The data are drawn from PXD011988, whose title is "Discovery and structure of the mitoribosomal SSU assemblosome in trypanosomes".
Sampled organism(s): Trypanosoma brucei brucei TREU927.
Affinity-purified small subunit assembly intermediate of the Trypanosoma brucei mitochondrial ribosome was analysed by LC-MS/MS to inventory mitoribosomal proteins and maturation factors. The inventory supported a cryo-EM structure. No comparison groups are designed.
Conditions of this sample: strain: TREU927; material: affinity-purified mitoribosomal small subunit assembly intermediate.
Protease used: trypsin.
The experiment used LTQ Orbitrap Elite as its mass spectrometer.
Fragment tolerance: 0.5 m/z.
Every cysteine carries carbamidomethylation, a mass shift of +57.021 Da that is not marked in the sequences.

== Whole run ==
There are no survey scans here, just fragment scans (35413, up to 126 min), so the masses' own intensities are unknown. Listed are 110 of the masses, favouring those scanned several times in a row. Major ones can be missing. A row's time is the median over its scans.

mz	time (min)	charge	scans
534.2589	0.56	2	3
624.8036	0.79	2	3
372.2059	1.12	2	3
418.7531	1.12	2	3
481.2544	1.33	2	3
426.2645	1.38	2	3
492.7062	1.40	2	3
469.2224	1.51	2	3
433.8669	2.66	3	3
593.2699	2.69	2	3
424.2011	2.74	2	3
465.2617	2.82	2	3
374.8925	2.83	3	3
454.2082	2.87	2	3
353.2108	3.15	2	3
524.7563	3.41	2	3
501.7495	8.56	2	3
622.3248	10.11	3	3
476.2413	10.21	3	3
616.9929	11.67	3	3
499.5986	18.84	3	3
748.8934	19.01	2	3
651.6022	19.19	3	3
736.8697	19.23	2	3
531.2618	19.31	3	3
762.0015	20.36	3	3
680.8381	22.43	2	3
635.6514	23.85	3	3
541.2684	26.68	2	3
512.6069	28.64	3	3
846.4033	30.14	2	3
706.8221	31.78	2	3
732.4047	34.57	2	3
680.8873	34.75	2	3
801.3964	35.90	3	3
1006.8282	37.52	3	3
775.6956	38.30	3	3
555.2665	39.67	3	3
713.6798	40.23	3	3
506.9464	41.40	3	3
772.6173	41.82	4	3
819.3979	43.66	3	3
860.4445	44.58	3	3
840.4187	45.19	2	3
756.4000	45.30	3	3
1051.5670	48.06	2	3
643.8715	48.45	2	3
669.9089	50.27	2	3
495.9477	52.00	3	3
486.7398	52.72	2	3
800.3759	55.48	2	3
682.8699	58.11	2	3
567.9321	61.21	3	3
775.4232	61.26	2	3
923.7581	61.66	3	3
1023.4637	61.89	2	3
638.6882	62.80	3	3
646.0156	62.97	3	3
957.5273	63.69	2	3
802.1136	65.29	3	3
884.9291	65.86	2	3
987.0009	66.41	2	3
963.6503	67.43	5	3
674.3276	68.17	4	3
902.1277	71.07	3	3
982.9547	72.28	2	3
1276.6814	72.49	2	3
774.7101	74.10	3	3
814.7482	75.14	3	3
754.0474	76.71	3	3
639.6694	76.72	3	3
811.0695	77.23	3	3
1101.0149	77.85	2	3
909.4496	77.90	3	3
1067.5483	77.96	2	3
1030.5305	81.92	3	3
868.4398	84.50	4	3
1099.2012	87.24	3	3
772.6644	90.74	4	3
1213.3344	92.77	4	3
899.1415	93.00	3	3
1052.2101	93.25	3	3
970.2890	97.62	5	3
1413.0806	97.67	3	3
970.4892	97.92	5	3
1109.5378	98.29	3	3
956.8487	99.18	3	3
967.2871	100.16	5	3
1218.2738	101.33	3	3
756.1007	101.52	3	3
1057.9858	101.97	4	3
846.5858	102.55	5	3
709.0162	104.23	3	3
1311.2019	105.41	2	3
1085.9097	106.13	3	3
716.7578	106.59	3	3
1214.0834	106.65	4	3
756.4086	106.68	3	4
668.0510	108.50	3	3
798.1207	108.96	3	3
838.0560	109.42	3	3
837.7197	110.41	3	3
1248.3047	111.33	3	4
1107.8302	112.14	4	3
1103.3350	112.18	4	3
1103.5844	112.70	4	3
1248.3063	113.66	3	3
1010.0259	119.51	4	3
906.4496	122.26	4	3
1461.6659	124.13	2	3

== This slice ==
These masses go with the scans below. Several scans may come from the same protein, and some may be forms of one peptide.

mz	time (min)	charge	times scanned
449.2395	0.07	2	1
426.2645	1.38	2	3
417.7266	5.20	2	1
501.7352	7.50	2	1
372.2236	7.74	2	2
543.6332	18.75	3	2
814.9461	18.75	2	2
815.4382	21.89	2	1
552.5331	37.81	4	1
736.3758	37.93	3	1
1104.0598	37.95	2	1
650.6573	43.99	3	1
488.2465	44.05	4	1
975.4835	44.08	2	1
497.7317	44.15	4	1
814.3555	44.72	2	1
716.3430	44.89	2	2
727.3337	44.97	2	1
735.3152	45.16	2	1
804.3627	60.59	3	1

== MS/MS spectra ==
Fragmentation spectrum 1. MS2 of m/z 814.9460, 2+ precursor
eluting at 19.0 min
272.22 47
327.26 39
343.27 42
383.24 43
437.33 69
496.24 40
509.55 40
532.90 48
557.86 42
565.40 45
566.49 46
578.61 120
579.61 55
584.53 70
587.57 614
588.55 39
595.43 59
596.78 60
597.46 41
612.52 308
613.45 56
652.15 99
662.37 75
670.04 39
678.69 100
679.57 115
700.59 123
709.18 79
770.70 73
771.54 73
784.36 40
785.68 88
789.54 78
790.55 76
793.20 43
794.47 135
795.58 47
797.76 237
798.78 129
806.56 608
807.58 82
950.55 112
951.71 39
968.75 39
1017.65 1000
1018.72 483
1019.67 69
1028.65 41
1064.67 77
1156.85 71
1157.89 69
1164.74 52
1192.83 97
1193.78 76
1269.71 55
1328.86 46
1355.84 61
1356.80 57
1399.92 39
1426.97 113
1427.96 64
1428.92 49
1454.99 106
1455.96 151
Best candidate: VLNERPLQNQYVR
Chance of being right: 99%
Protein: Uncharacterized protein (Tb10.6k15.3290, Q38AM5)
Ions assigned: 327.26 is b3 | 437.33 is y3 | 509.55 is y8++ | 565.40 is y4 | 584.53 is a5 | 587.57 is y9++ | 595.43 is b5-NH3 | 612.52 is b5 | 613.45 is b5 13C | 652.15 is y10++ | 678.69 is b11++ | 679.57 is y5 | 709.18 is y11++ | 789.54 is y6-H2O | 950.55 is b8 | 951.71 is b8 13C | 1017.65 is y8 | 1018.72 is y8 13C | 1064.67 is b9 | 1156.85 is y9-NH3 | 1192.83 is b10 | 1193.78 is b10 13C | 1355.84 is b11 | 1356.80 is b11 13C | 1399.92 is y11-NH3 | 1426.97 is a12 | 1454.99 is b12

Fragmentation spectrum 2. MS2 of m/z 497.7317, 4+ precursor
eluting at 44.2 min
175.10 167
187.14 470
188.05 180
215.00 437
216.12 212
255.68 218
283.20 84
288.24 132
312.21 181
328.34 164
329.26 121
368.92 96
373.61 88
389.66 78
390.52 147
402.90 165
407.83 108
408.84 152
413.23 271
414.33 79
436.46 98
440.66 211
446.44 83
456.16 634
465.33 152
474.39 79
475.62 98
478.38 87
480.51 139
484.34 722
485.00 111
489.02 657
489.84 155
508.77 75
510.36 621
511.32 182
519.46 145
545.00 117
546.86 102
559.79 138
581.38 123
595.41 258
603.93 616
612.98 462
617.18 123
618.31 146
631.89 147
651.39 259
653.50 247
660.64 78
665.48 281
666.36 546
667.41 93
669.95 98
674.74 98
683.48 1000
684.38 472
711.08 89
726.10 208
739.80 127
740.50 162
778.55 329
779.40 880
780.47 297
Best candidate: HVLDWLNYDGNLPTHR with a calcium ion in place of two protons (+37.947 Da); the site is not settled
Chance of being right: 90%
Protein: Uncharacterized protein (Tb10.6k15.3290, Q38AM5)
Ions assigned: 175.10 is y1 | 312.21 is y2 | 413.23 is y3 | 414.33 is y3 13C | 465.33 is b4 | 474.39 is y8++ | 508.77 is y12+++ | 510.36 is y4 | 511.32 is y4 13C | 612.98 is y10++ | 651.39 is b5 | 683.48 is b11++ | 739.80 is b12++ | 779.40 is b13-H2O++

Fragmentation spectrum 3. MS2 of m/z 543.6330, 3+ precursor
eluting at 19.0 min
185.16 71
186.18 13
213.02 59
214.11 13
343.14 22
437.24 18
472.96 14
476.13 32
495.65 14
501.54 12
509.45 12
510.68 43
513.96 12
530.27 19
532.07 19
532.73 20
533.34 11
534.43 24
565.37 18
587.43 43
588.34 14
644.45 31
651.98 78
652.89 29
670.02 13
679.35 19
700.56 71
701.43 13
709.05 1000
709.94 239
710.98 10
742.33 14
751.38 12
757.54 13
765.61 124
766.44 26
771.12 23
The same neutral mass as scan 1, in a different charge state and at about the same time. The peaks in common include scan 1's y9++, y10++ and y11++.
Best candidate: VLNERPLQNQYVR
Chance of being right: 99%
Protein: Uncharacterized protein (Tb10.6k15.3290, Q38AM5)
Ions assigned: 185.16 is a2 | 213.02 is b2 | 476.13 is b8++ | 510.68 is y12+++ | 587.43 is y9++ | 651.98 is y10++ | 709.05 is y11++ | 765.61 is y12++

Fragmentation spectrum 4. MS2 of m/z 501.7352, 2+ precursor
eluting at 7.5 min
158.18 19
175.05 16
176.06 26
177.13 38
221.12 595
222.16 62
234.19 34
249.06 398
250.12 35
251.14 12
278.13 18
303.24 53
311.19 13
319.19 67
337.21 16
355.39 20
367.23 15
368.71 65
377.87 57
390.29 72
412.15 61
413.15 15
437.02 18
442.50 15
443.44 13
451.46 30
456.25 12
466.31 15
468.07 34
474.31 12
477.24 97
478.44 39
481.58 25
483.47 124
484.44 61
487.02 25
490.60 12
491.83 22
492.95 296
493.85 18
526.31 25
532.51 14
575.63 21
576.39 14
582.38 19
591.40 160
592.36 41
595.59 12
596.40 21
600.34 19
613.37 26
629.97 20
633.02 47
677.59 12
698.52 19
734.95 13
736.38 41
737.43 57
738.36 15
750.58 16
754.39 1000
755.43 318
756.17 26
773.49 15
Best candidate: TFYNSAGSR
Chance of being right: 99%
Protein: Uncharacterized protein (Tb10.6k15.3290, Q38AM5)
Ions assigned: 221.12 is a2 | 249.06 is b2 | 319.19 is y3 | 377.87 is y7++ | 390.29 is y4 | 412.15 is b3 | 413.15 is b3 13C | 477.24 is y5 | 492.95 is precursor-H2O++ | 526.31 is b4 | 591.40 is y6 | 592.36 is y6 13C | 596.40 is b5-NH3 | 613.37 is b5 | 736.38 is y7-H2O | 737.43 is y7-NH3 | 738.36 is y7-NH3 13C | 754.39 is y7 | 755.43 is y7 13C

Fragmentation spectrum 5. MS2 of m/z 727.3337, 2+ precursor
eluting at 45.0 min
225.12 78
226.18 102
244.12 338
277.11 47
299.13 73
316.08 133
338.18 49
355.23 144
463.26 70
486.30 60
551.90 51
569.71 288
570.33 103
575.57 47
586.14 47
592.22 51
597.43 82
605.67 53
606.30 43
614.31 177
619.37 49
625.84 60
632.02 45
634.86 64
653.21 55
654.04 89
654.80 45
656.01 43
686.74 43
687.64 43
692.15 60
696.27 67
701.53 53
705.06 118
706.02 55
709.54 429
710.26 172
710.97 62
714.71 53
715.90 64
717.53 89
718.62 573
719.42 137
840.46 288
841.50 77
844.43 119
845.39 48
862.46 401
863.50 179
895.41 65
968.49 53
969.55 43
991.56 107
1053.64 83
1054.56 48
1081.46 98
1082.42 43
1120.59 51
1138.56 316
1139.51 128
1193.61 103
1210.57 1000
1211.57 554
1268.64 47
Best candidate: none found

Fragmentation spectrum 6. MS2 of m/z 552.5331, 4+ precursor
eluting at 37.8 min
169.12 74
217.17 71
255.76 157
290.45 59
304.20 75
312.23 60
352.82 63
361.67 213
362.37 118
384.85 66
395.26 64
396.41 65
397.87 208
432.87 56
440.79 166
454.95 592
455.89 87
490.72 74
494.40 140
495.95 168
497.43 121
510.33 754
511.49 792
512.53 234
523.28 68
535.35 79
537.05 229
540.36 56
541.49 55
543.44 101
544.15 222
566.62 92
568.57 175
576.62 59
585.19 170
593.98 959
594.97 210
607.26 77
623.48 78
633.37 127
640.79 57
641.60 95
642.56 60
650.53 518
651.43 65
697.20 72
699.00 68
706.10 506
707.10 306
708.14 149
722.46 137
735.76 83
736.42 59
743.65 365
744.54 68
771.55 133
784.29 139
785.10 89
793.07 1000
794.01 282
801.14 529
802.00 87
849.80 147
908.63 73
Against scan 2, the neutral mass is about 219.21 Da heavier. Shared peaks include that scan's y2 and y4. Shifted by that mass, divided by the ion's charge: scan 2's b11++ to 793.07 (b13++ here), b12++ to 849.80 (b14++ here).
Best candidate: TRHVLDWLNYDGNLPTHR
Chance of being right: 99%
Protein: Uncharacterized protein (Tb10.6k15.3290, Q38AM5)
Ions assigned: 255.76 is y4++ | 304.20 is b5++ | 312.23 is y2 | 361.67 is b6++ | 397.87 is y7++ | 454.95 is b7++ | 494.40 is b4 | 510.33 is y4 | 511.49 is b8++ | 537.05 is y9++ | 568.57 is b9++ | 593.98 is y10++ | 607.26 is b5 | 623.48 is y5 | 650.53 is y11++ | 722.46 is b6 | 735.76 is b12++ | 743.65 is y12++ | 793.07 is b13++ | 801.14 is y13++ | 849.80 is b14++ | 908.63 is b7

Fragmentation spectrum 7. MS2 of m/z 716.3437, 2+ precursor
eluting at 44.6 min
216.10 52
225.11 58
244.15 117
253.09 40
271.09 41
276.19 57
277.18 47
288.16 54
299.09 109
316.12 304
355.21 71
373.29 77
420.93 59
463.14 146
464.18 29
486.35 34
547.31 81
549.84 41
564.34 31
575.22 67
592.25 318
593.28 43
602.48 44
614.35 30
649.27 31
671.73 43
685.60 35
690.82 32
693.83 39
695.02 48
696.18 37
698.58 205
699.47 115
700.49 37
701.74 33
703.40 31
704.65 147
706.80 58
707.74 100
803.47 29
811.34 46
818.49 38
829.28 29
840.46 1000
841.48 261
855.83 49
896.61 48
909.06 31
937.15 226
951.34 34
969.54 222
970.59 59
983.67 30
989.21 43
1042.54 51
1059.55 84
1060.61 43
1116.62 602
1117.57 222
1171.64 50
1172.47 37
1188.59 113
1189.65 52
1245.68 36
Best candidate: WEFEPEQIEPK
Chance of being right: 99%
Protein: Uncharacterized protein (Tb10.6k15.3290, Q38AM5)
Ions assigned: 244.15 is y2 | 288.16 is a2 | 299.09 is b2-NH3 or y5-H2O++ | 316.12 is b2 | 355.21 is y3-H2O | 373.29 is y3 | 420.93 is y7++ | 463.14 is b3 | 464.18 is b3 13C | 486.35 is y4 | 564.34 is a4 | 592.25 is b4 | 593.28 is b4 13C | 614.35 is y5 | 818.49 is b6 | 840.46 is y7 | 841.48 is y7 13C | 969.54 is y8 | 970.59 is y8 13C | 1042.54 is b8-NH3 | 1059.55 is b8 | 1060.61 is b8 13C | 1116.62 is y9 | 1117.57 is y9 13C | 1188.59 is b9 | 1189.65 is b9 13C | 1245.68 is y10

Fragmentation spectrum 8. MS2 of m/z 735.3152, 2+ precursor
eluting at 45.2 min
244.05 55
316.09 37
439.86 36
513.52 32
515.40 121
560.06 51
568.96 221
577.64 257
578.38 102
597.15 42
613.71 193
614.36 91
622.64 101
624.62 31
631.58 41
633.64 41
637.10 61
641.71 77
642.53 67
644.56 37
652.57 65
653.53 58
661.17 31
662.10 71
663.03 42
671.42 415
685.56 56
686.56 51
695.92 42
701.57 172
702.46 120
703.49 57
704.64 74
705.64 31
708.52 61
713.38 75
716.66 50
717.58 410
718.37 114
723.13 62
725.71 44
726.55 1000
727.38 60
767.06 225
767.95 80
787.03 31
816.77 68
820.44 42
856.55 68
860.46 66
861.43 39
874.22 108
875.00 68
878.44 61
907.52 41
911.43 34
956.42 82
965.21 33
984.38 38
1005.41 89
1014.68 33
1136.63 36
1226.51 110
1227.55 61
Relative to scan 7, the neutral mass is about 37.94 Da heavier. Shared peaks include that scan's b2, y2 and y5. Shifted by that mass, divided by the ion's charge: scan 7's b9 to 1226.51, y7 to 878.44, y7++ to 439.86.
Best candidate: WEFEPEQIEPK with a calcium ion in place of two protons (+37.947 Da); the site is not settled
Chance of being right: 90%
Protein: Uncharacterized protein (Tb10.6k15.3290, Q38AM5)
Ions assigned: 244.05 is y2 | 316.09 is b2 | 439.86 is y7++ | 568.96 is y9-H2O++ | 577.64 is y9++ | 614.36 is y5 | 671.42 is b5-H2O | 726.55 is precursor-H2O++ | 860.46 is y7-H2O | 878.44 is y7 | 956.42 is a7 | 984.38 is b7 | 1136.63 is y9-H2O | 1226.51 is b9 | 1227.55 is b9 13C

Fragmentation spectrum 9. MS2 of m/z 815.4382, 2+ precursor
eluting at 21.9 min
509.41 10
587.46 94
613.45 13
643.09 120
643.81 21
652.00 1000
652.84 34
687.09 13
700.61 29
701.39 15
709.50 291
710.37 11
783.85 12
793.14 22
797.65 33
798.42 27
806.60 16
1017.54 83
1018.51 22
Relative to scan 1, the neutral mass is about 0.98 Da heavier. The peaks in common include that scan's y8, y9++, y10++ and y11++.
Best candidate: VLN(+0.98)ERPLQNQYVR
Chance of being right: 90%
Protein: Uncharacterized protein (Tb10.6k15.3290, Q38AM5)
Ions assigned: 587.46 is y9++ | 643.09 is y10-H2O++ | 652.00 is y10++ | 709.50 is y11++ | 1017.54 is y8 | 1018.51 is y8 13C

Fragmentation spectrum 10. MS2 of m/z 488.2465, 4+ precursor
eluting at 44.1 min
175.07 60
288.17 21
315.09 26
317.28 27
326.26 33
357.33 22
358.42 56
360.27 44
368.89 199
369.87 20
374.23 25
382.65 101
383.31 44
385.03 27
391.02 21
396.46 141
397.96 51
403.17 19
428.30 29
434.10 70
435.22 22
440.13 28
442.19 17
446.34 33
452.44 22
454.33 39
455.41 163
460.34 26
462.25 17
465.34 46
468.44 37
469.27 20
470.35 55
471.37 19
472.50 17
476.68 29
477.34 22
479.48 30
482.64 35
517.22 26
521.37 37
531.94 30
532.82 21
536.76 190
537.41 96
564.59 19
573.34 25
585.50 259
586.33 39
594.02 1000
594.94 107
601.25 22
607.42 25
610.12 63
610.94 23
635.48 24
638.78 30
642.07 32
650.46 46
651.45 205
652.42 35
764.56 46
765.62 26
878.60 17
Relative to scan 2, this peptide measures about 37.94 Da lighter. Shared peaks include that scan's b4, b5 and y1. Shifted by that mass, divided by the ion's charge: that scan's y8++ to 455.41, y10++ to 594.02.
Best candidate: HVLDWLNYDGNLPTHR
Chance of being right: 99%
Protein: Uncharacterized protein (Tb10.6k15.3290, Q38AM5)
Ions assigned: 175.07 is y1 | 382.65 is b6++ | 396.46 is y10+++ or y3-NH3 | 455.41 is y8++ | 465.34 is b4 | 521.37 is b8++ | 536.76 is y9++ | 594.02 is y10++ | 607.42 is b10++ | 650.46 is y11++ | 651.45 is b5 | 652.42 is b5 13C | 764.56 is b6 | 765.62 is b6 13C | 878.60 is b7

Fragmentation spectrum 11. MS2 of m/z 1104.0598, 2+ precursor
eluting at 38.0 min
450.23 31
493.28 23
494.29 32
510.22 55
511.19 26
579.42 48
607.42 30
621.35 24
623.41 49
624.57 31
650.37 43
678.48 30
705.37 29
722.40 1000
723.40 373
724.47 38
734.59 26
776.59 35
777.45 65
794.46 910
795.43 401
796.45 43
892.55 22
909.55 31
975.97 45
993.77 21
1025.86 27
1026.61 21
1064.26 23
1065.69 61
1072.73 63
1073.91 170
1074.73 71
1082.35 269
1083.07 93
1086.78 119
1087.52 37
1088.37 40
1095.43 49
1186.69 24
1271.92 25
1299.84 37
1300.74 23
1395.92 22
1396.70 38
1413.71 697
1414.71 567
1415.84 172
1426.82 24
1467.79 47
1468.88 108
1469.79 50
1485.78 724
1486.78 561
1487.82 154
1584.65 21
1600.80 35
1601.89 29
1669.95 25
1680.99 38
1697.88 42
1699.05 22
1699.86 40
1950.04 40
The same neutral mass as scan 6, in a different charge state and at about the same time. The peaks in common include that scan's b4, b5, b6, y4 and y5.
Best candidate: TRHVLDWLNYDGNLPTHR
Chance of being right: 99%
Protein: Uncharacterized protein (Tb10.6k15.3290, Q38AM5)
Ions assigned: 493.28 is y4-NH3 | 494.29 is b4 | 510.22 is y4 | 579.42 is a5 | 607.42 is b5 | 623.41 is y5 | 705.37 is b6-NH3 | 722.40 is b6 | 723.40 is b6 13C | 777.45 is y7-NH3 | 794.46 is y7 | 795.43 is y7 13C | 892.55 is y8-NH3 | 909.55 is y8 | 1186.69 is y10 | 1396.70 is b11-NH3 | 1413.71 is b11 | 1414.71 is b11 13C | 1467.79 is y12-H2O | 1468.88 is y12-NH3 | 1469.79 is y12-NH3 13C | 1485.78 is y12 | 1486.78 is y12 13C | 1584.65 is b13 | 1600.80 is y13 | 1601.89 is y13 13C | 1669.95 is a14 | 1680.99 is b14-NH3 | 1697.88 is b14 | 1699.05 is b14 13C | 1950.04 is y16

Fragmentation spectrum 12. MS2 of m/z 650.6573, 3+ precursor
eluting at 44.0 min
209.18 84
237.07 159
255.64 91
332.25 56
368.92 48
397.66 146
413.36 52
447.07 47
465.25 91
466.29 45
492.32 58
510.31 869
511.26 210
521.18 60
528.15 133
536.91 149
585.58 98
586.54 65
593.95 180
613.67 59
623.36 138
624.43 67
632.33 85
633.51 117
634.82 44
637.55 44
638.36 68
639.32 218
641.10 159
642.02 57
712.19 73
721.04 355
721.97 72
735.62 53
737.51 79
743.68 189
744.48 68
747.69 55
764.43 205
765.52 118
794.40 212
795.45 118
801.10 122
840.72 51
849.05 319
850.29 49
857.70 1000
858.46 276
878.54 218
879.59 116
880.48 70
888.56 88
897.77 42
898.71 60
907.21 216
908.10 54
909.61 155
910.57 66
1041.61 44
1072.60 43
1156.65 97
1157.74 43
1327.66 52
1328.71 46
Same neutral mass as scan 10, in a different charge state and at about the same time. Recurring here: that scan's b4, b6, b7, y9++ and y10++.
Best candidate: HVLDWLNYDGNLPTHR
Chance of being right: 99%
Protein: Uncharacterized protein (Tb10.6k15.3290, Q38AM5)
Ions assigned: 209.18 is a2 | 237.07 is b2 | 255.64 is y4++ | 332.25 is b3-H2O | 397.66 is y7++ | 413.36 is y3 | 465.25 is b4 | 492.32 is y4-H2O | 510.31 is y4 | 511.26 is y4 13C | 536.91 is y9++ | 593.95 is y10++ | 623.36 is y5 | 624.43 is y5 13C | 721.04 is b12++ | 737.51 is y6 | 743.68 is y12++ | 764.43 is b6 | 765.52 is b6 13C | 794.40 is y7 | 795.45 is y7 13C | 801.10 is y13++ | 857.70 is y14++ | 878.54 is b7 | 879.59 is b7 13C | 888.56 is b15++ | 907.21 is y15++ | 909.61 is y8 | 910.57 is y8 13C | 1041.61 is b8 | 1072.60 is y9 | 1156.65 is b9 | 1157.74 is b9 13C | 1327.66 is b11 | 1328.71 is b11 13C

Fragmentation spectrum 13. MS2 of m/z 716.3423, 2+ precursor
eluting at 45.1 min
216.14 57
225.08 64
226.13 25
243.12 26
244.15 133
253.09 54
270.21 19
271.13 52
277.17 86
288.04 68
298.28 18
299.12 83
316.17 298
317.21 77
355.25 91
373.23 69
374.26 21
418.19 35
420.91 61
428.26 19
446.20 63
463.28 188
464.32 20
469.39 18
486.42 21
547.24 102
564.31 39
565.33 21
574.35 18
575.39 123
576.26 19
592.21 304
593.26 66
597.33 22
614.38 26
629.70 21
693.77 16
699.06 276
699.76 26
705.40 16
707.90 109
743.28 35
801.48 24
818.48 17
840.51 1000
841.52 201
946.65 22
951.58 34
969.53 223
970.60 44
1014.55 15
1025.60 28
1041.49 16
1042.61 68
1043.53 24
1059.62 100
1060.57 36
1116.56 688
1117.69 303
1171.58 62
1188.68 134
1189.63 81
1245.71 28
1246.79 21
Same precursor as scan 7. The peaks in common include scan 7's y3, y4, y5, y7, y7++, y8, y9 and y10.
Best candidate: WEFEPEQIEPK
Chance of being right: 99%
Protein: Uncharacterized protein (Tb10.6k15.3290, Q38AM5)
Ions assigned: 244.15 is y2 | 299.12 is b2-NH3 or y5-H2O++ | 316.17 is b2 | 355.25 is y3-H2O | 373.23 is y3 | 374.26 is y3 13C | 420.91 is y7++ | 446.20 is b3-NH3 | 463.28 is b3 | 464.32 is b3 13C | 486.42 is y4 | 564.31 is a4 | 574.35 is b4-H2O | 592.21 is b4 | 593.26 is b4 13C | 597.33 is y5-NH3 | 614.38 is y5 | 840.51 is y7 | 841.52 is y7 13C | 951.58 is y8-H2O | 969.53 is y8 | 970.60 is y8 13C | 1041.49 is b8-H2O | 1042.61 is b8-NH3 | 1043.53 is b8-NH3 13C | 1059.62 is b8 | 1060.57 is b8 13C | 1116.56 is y9 | 1117.69 is y9 13C | 1171.58 is b9-NH3 | 1188.68 is b9 | 1189.63 is b9 13C | 1245.71 is y10 | 1246.79 is y10 13C

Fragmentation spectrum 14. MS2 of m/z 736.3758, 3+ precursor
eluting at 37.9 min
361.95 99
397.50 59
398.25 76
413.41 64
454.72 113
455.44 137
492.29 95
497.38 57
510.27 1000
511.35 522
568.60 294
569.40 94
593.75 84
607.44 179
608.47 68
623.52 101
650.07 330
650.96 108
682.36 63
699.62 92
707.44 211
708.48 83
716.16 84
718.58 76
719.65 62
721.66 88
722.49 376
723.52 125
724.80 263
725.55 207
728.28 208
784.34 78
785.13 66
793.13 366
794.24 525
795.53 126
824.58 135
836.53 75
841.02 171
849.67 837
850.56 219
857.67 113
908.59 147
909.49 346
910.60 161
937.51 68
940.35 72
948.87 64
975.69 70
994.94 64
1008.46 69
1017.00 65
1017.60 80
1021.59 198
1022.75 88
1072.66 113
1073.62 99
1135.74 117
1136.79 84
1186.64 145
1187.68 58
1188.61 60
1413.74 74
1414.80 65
Same neutral mass as scan 11, in a different charge state and at about the same time. Shared peaks include that scan's b5, b6, b11, y4, y5, y8 and y10.
Best candidate: TRHVLDWLNYDGNLPTHR
Chance of being right: 99%
Protein: Uncharacterized protein (Tb10.6k15.3290, Q38AM5)
Ions assigned: 361.95 is b6++ | 413.41 is y3 | 454.72 is b7++ | 492.29 is y4-H2O | 510.27 is y4 | 568.60 is b9++ | 593.75 is y10++ | 607.44 is b5 | 608.47 is b5 13C | 623.52 is y5 | 650.07 is b10++ | 707.44 is b11++ | 722.49 is b6 | 723.52 is b6 13C | 793.13 is b13++ | 849.67 is b14++ | 857.67 is y14++ | 908.59 is b7 | 909.49 is y8 | 910.60 is y8 13C | 975.69 is y16++ | 1017.00 is b17++ | 1021.59 is b8 | 1022.75 is b8 13C | 1072.66 is y9 | 1135.74 is b9 | 1136.79 is b9 13C | 1186.64 is y10 | 1187.68 is y10 13C | 1413.74 is b11 | 1414.80 is b11 13C

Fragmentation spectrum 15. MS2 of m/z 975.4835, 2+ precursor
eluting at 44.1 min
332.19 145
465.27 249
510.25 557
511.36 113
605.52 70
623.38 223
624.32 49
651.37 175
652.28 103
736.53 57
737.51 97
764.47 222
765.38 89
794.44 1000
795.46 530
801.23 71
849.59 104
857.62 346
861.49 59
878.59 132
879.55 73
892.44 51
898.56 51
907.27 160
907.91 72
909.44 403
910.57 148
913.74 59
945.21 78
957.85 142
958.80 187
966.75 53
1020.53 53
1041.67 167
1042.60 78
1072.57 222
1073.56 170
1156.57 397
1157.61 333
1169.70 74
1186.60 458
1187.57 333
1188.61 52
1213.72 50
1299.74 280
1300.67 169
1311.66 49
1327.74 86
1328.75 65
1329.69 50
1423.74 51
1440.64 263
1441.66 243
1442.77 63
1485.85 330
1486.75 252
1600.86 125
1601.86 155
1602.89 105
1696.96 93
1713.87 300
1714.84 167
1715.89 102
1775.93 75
The same neutral mass as scan 12, at another charge and at about the same time. Shared peaks include that scan's y4, y5, y6, y7, y8, y9, y14++ and y15++.
Best candidate: HVLDWLNYDGNLPTHR
Chance of being right: 99%
Protein: Uncharacterized protein (Tb10.6k15.3290, Q38AM5)
Ions assigned: 332.19 is b3-H2O | 465.27 is b4 | 510.25 is y4 | 511.36 is y4 13C | 605.52 is y5-H2O | 623.38 is y5 | 624.32 is y5 13C | 651.37 is b5 | 736.53 is a6 | 737.51 is y6 | 764.47 is b6 | 765.38 is b6 13C | 794.44 is y7 | 795.46 is y7 13C | 857.62 is y14++ | 861.49 is b7-NH3 | 878.59 is b7 | 879.55 is b7 13C | 892.44 is y8-NH3 | 907.27 is y15++ | 909.44 is y8 | 910.57 is y8 13C | 966.75 is precursor-H2O++ | 1041.67 is b8 | 1042.60 is b8 13C | 1072.57 is y9 | 1073.56 is y9 13C | 1156.57 is b9 | 1157.61 is b9 13C | 1169.70 is y10-NH3 | 1186.60 is y10 | 1187.57 is y10 13C | 1213.72 is b10 | 1299.74 is y11 | 1300.67 is y11 13C | 1327.74 is b11 | 1328.75 is b11 13C | 1423.74 is b12-NH3 | 1440.64 is b12 | 1441.66 is b12 13C | 1485.85 is y12 | 1486.75 is y12 13C | 1600.86 is y13 | 1601.86 is y13 13C | 1713.87 is y14 | 1714.84 is y14 13C | 1775.93 is b15

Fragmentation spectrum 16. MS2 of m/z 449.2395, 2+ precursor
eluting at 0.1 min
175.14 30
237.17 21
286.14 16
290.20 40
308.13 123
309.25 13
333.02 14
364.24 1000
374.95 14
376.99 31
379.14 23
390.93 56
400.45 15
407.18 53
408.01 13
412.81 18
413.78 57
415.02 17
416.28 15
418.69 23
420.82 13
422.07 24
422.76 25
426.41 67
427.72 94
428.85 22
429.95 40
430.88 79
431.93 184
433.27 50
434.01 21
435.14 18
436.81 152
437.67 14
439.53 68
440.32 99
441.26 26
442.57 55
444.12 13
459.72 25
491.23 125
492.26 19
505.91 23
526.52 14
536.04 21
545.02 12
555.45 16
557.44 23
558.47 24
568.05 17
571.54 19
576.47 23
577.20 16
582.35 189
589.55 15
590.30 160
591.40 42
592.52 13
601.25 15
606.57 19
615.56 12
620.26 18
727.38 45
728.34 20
Best candidate: AVHVNAMR
Chance of being right: 95%
Protein: Uncharacterized protein (Tb10.6k15.3290, Q38AM5)
Ions assigned: 175.14 is y1 | 290.20 is b3-H2O | 308.13 is b3 | 364.24 is y6++ | 407.18 is b4 | 408.01 is b4 13C | 413.78 is y7++ | 440.32 is precursor-H2O++ | 491.23 is y4 | 492.26 is y4 13C | 590.30 is y5 | 591.40 is y5 13C | 727.38 is y6 | 728.34 is y6 13C

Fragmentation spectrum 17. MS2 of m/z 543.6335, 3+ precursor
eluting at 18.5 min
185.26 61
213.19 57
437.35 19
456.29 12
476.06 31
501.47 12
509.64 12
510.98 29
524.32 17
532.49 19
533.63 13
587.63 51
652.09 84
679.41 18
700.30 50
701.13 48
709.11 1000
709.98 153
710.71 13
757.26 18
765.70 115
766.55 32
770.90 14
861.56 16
The same neutral mass as scan 1, at another charge. Shared peaks include that scan's y5, y9++, y10++ and y11++.
Best candidate: VLNERPLQNQYVR
Chance of being right: 99%
Protein: Uncharacterized protein (Tb10.6k15.3290, Q38AM5)
Ions assigned: 185.26 is a2 | 213.19 is b2 | 456.29 is b4 | 476.06 is b8++ | 510.98 is y12+++ | 587.63 is y9++ | 652.09 is y10++ | 679.41 is y5 | 709.11 is y11++ | 765.70 is y12++

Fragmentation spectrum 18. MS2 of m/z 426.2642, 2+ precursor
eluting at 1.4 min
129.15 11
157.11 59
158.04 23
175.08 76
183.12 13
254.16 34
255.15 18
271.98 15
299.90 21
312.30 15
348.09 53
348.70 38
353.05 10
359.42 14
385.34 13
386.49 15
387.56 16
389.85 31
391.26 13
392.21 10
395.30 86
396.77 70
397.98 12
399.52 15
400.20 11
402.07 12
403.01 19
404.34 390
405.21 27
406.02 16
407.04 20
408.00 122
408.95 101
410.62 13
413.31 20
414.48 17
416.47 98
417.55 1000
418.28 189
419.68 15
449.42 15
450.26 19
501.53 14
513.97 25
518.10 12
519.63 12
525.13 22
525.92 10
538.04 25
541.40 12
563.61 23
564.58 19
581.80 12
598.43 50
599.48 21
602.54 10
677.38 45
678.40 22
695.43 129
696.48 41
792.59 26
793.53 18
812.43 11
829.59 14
Best candidate: none found

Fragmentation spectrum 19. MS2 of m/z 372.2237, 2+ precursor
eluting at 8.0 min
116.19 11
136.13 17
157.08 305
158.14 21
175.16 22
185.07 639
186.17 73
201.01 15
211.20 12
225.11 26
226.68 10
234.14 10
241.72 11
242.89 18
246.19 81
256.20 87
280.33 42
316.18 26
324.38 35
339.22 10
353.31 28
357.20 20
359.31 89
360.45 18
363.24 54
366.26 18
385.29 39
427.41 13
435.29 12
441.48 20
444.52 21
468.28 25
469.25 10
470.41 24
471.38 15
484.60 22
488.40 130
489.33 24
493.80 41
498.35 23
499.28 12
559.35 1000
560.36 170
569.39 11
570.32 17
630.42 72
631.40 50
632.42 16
Best candidate: LAAEIAR
Chance of being right: 99%
Protein: Uncharacterized protein (Tb10.6k15.3290, Q38AM5)
Ions assigned: 157.08 is a2 | 175.16 is y1 | 185.07 is b2 | 246.19 is y2 | 256.20 is b3 | 280.33 is y5++ | 359.31 is y3 | 360.45 is y3 13C | 363.24 is precursor-H2O++ | 385.29 is b4 | 488.40 is y4 | 489.33 is y4 13C | 498.35 is b5 | 559.35 is y5 | 560.36 is y5 13C | 630.42 is y6

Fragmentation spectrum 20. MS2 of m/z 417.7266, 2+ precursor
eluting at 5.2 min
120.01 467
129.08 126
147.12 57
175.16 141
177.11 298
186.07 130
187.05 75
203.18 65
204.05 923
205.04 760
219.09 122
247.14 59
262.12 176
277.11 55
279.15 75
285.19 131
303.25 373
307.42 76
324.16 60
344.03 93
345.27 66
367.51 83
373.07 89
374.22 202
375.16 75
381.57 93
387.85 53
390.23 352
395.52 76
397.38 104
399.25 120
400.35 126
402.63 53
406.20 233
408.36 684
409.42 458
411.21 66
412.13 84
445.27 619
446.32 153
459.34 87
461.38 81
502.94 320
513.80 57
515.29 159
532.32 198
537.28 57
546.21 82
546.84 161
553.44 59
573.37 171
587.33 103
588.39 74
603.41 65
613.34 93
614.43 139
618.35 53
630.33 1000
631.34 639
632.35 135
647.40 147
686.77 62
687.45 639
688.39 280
Best candidate: FGGQAAVGK
Chance of being right: 99%
Protein: Uncharacterized protein (Tb10.6k15.3290, Q38AM5)
Ions assigned: 129.08 is y1-H2O | 147.12 is y1 | 177.11 is a2 | 186.07 is y2-H2O | 204.05 is y2 | 262.12 is b3 | 285.19 is y3-H2O | 303.25 is y3 | 373.07 is b4-NH3 | 374.22 is y4 | 390.23 is b4 | 445.27 is y5 | 446.32 is y5 13C | 461.38 is b5 | 515.29 is b6-NH3 | 532.32 is b6 | 573.37 is y6 | 603.41 is a7 | 613.34 is b7-H2O or y7-NH3 | 630.33 is y7 | 687.45 is y8

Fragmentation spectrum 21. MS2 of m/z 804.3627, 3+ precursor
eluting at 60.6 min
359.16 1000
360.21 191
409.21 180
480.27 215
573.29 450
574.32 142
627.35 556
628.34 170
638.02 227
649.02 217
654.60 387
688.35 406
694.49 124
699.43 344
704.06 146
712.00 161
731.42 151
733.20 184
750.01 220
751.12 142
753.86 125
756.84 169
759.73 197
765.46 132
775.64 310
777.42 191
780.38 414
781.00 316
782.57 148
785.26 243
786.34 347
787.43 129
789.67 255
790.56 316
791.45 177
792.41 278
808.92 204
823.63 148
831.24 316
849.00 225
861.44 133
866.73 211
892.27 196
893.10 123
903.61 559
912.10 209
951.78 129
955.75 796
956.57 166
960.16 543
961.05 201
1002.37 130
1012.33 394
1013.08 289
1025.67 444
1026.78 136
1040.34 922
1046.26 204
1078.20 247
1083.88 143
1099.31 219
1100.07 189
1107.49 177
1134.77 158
Best candidate: not identified

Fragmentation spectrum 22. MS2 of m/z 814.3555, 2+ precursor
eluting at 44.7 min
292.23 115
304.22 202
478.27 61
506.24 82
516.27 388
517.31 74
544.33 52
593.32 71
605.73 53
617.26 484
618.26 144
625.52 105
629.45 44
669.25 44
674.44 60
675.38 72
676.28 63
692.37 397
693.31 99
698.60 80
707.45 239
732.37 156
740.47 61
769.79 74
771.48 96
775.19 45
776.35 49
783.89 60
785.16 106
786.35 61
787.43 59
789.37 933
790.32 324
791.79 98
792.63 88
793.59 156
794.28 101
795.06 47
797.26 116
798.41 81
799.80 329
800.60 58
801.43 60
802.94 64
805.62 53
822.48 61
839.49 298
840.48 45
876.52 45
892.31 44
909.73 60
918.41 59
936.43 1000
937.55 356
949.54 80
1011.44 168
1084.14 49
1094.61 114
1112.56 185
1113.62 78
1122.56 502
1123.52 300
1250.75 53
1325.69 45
Best candidate: VDYQWFGDTPDER
Chance of being right: 99%
Protein: Uncharacterized protein (Tb10.6k15.3290, Q38AM5)
Ions assigned: 304.22 is y2 | 478.27 is a4 | 506.24 is b4 | 516.27 is y4 | 517.31 is y4 13C | 617.26 is y5 | 618.26 is y5 13C | 674.44 is b5-H2O | 675.38 is b5-NH3 | 692.37 is b5 | 693.31 is b5 13C | 707.45 is y11++ | 732.37 is y6 | 789.37 is y7 | 790.32 is y7 13C | 822.48 is b6-NH3 | 839.49 is b6 | 840.48 is b6 13C | 918.41 is y8-H2O | 936.43 is y8 | 937.55 is y8 13C | 1011.44 is b8 | 1094.61 is b9-H2O | 1112.56 is b9 | 1113.62 is b9 13C | 1122.56 is y9 | 1123.52 is y9 13C

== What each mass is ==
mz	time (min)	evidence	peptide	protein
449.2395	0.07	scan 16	AVHVNAMR	Uncharacterized protein (Q38AM5)
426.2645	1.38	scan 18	unknown	-
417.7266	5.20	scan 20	FGGQAAVGK	Uncharacterized protein (Q38AM5)
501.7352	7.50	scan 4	TFYNSAGSR	Uncharacterized protein (Q38AM5)
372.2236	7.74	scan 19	LAAEIAR	Uncharacterized protein (Q38AM5)
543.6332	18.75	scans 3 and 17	VLNERPLQNQYVR	Uncharacterized protein (Q38AM5)
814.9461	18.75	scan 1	VLNERPLQNQYVR	Uncharacterized protein (Q38AM5)
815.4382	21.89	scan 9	VLN(+0.98)ERPLQNQYVR	Uncharacterized protein (Q38AM5)
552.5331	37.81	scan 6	TRHVLDWLNYDGNLPTHR	Uncharacterized protein (Q38AM5)
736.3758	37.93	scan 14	TRHVLDWLNYDGNLPTHR	Uncharacterized protein (Q38AM5)
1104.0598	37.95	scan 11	TRHVLDWLNYDGNLPTHR	Uncharacterized protein (Q38AM5)
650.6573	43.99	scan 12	HVLDWLNYDGNLPTHR	Uncharacterized protein (Q38AM5)
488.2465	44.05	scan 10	HVLDWLNYDGNLPTHR	Uncharacterized protein (Q38AM5)
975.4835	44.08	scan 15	HVLDWLNYDGNLPTHR	Uncharacterized protein (Q38AM5)
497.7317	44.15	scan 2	HVLDWLNYDGNLPTHR with a calcium ion in place of two protons (+37.947 Da); the site is not settled	Uncharacterized protein (Q38AM5)
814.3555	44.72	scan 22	VDYQWFGDTPDER	Uncharacterized protein (Q38AM5)
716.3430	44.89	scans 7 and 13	WEFEPEQIEPK	Uncharacterized protein (Q38AM5)
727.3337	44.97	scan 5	unknown	-
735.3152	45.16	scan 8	WEFEPEQIEPK and a calcium ion in place of two protons (+37.947 Da), position not fixed by the fragments	Uncharacterized protein (Q38AM5)
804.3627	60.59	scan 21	unknown	-

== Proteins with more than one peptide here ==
- Scans 1, 2, 3, 4, 6, 7, 8, 9, 10, 11, 12, 13, 14, 15, 16, 17, 19, 20 and 22: 9 peptides of Uncharacterized protein (Tb10.6k15.3290, Q38AM5). These scans cover residues 143-149, 237-262, 269-279, 284-309, 325-333 and 341-349 of its 349 residues.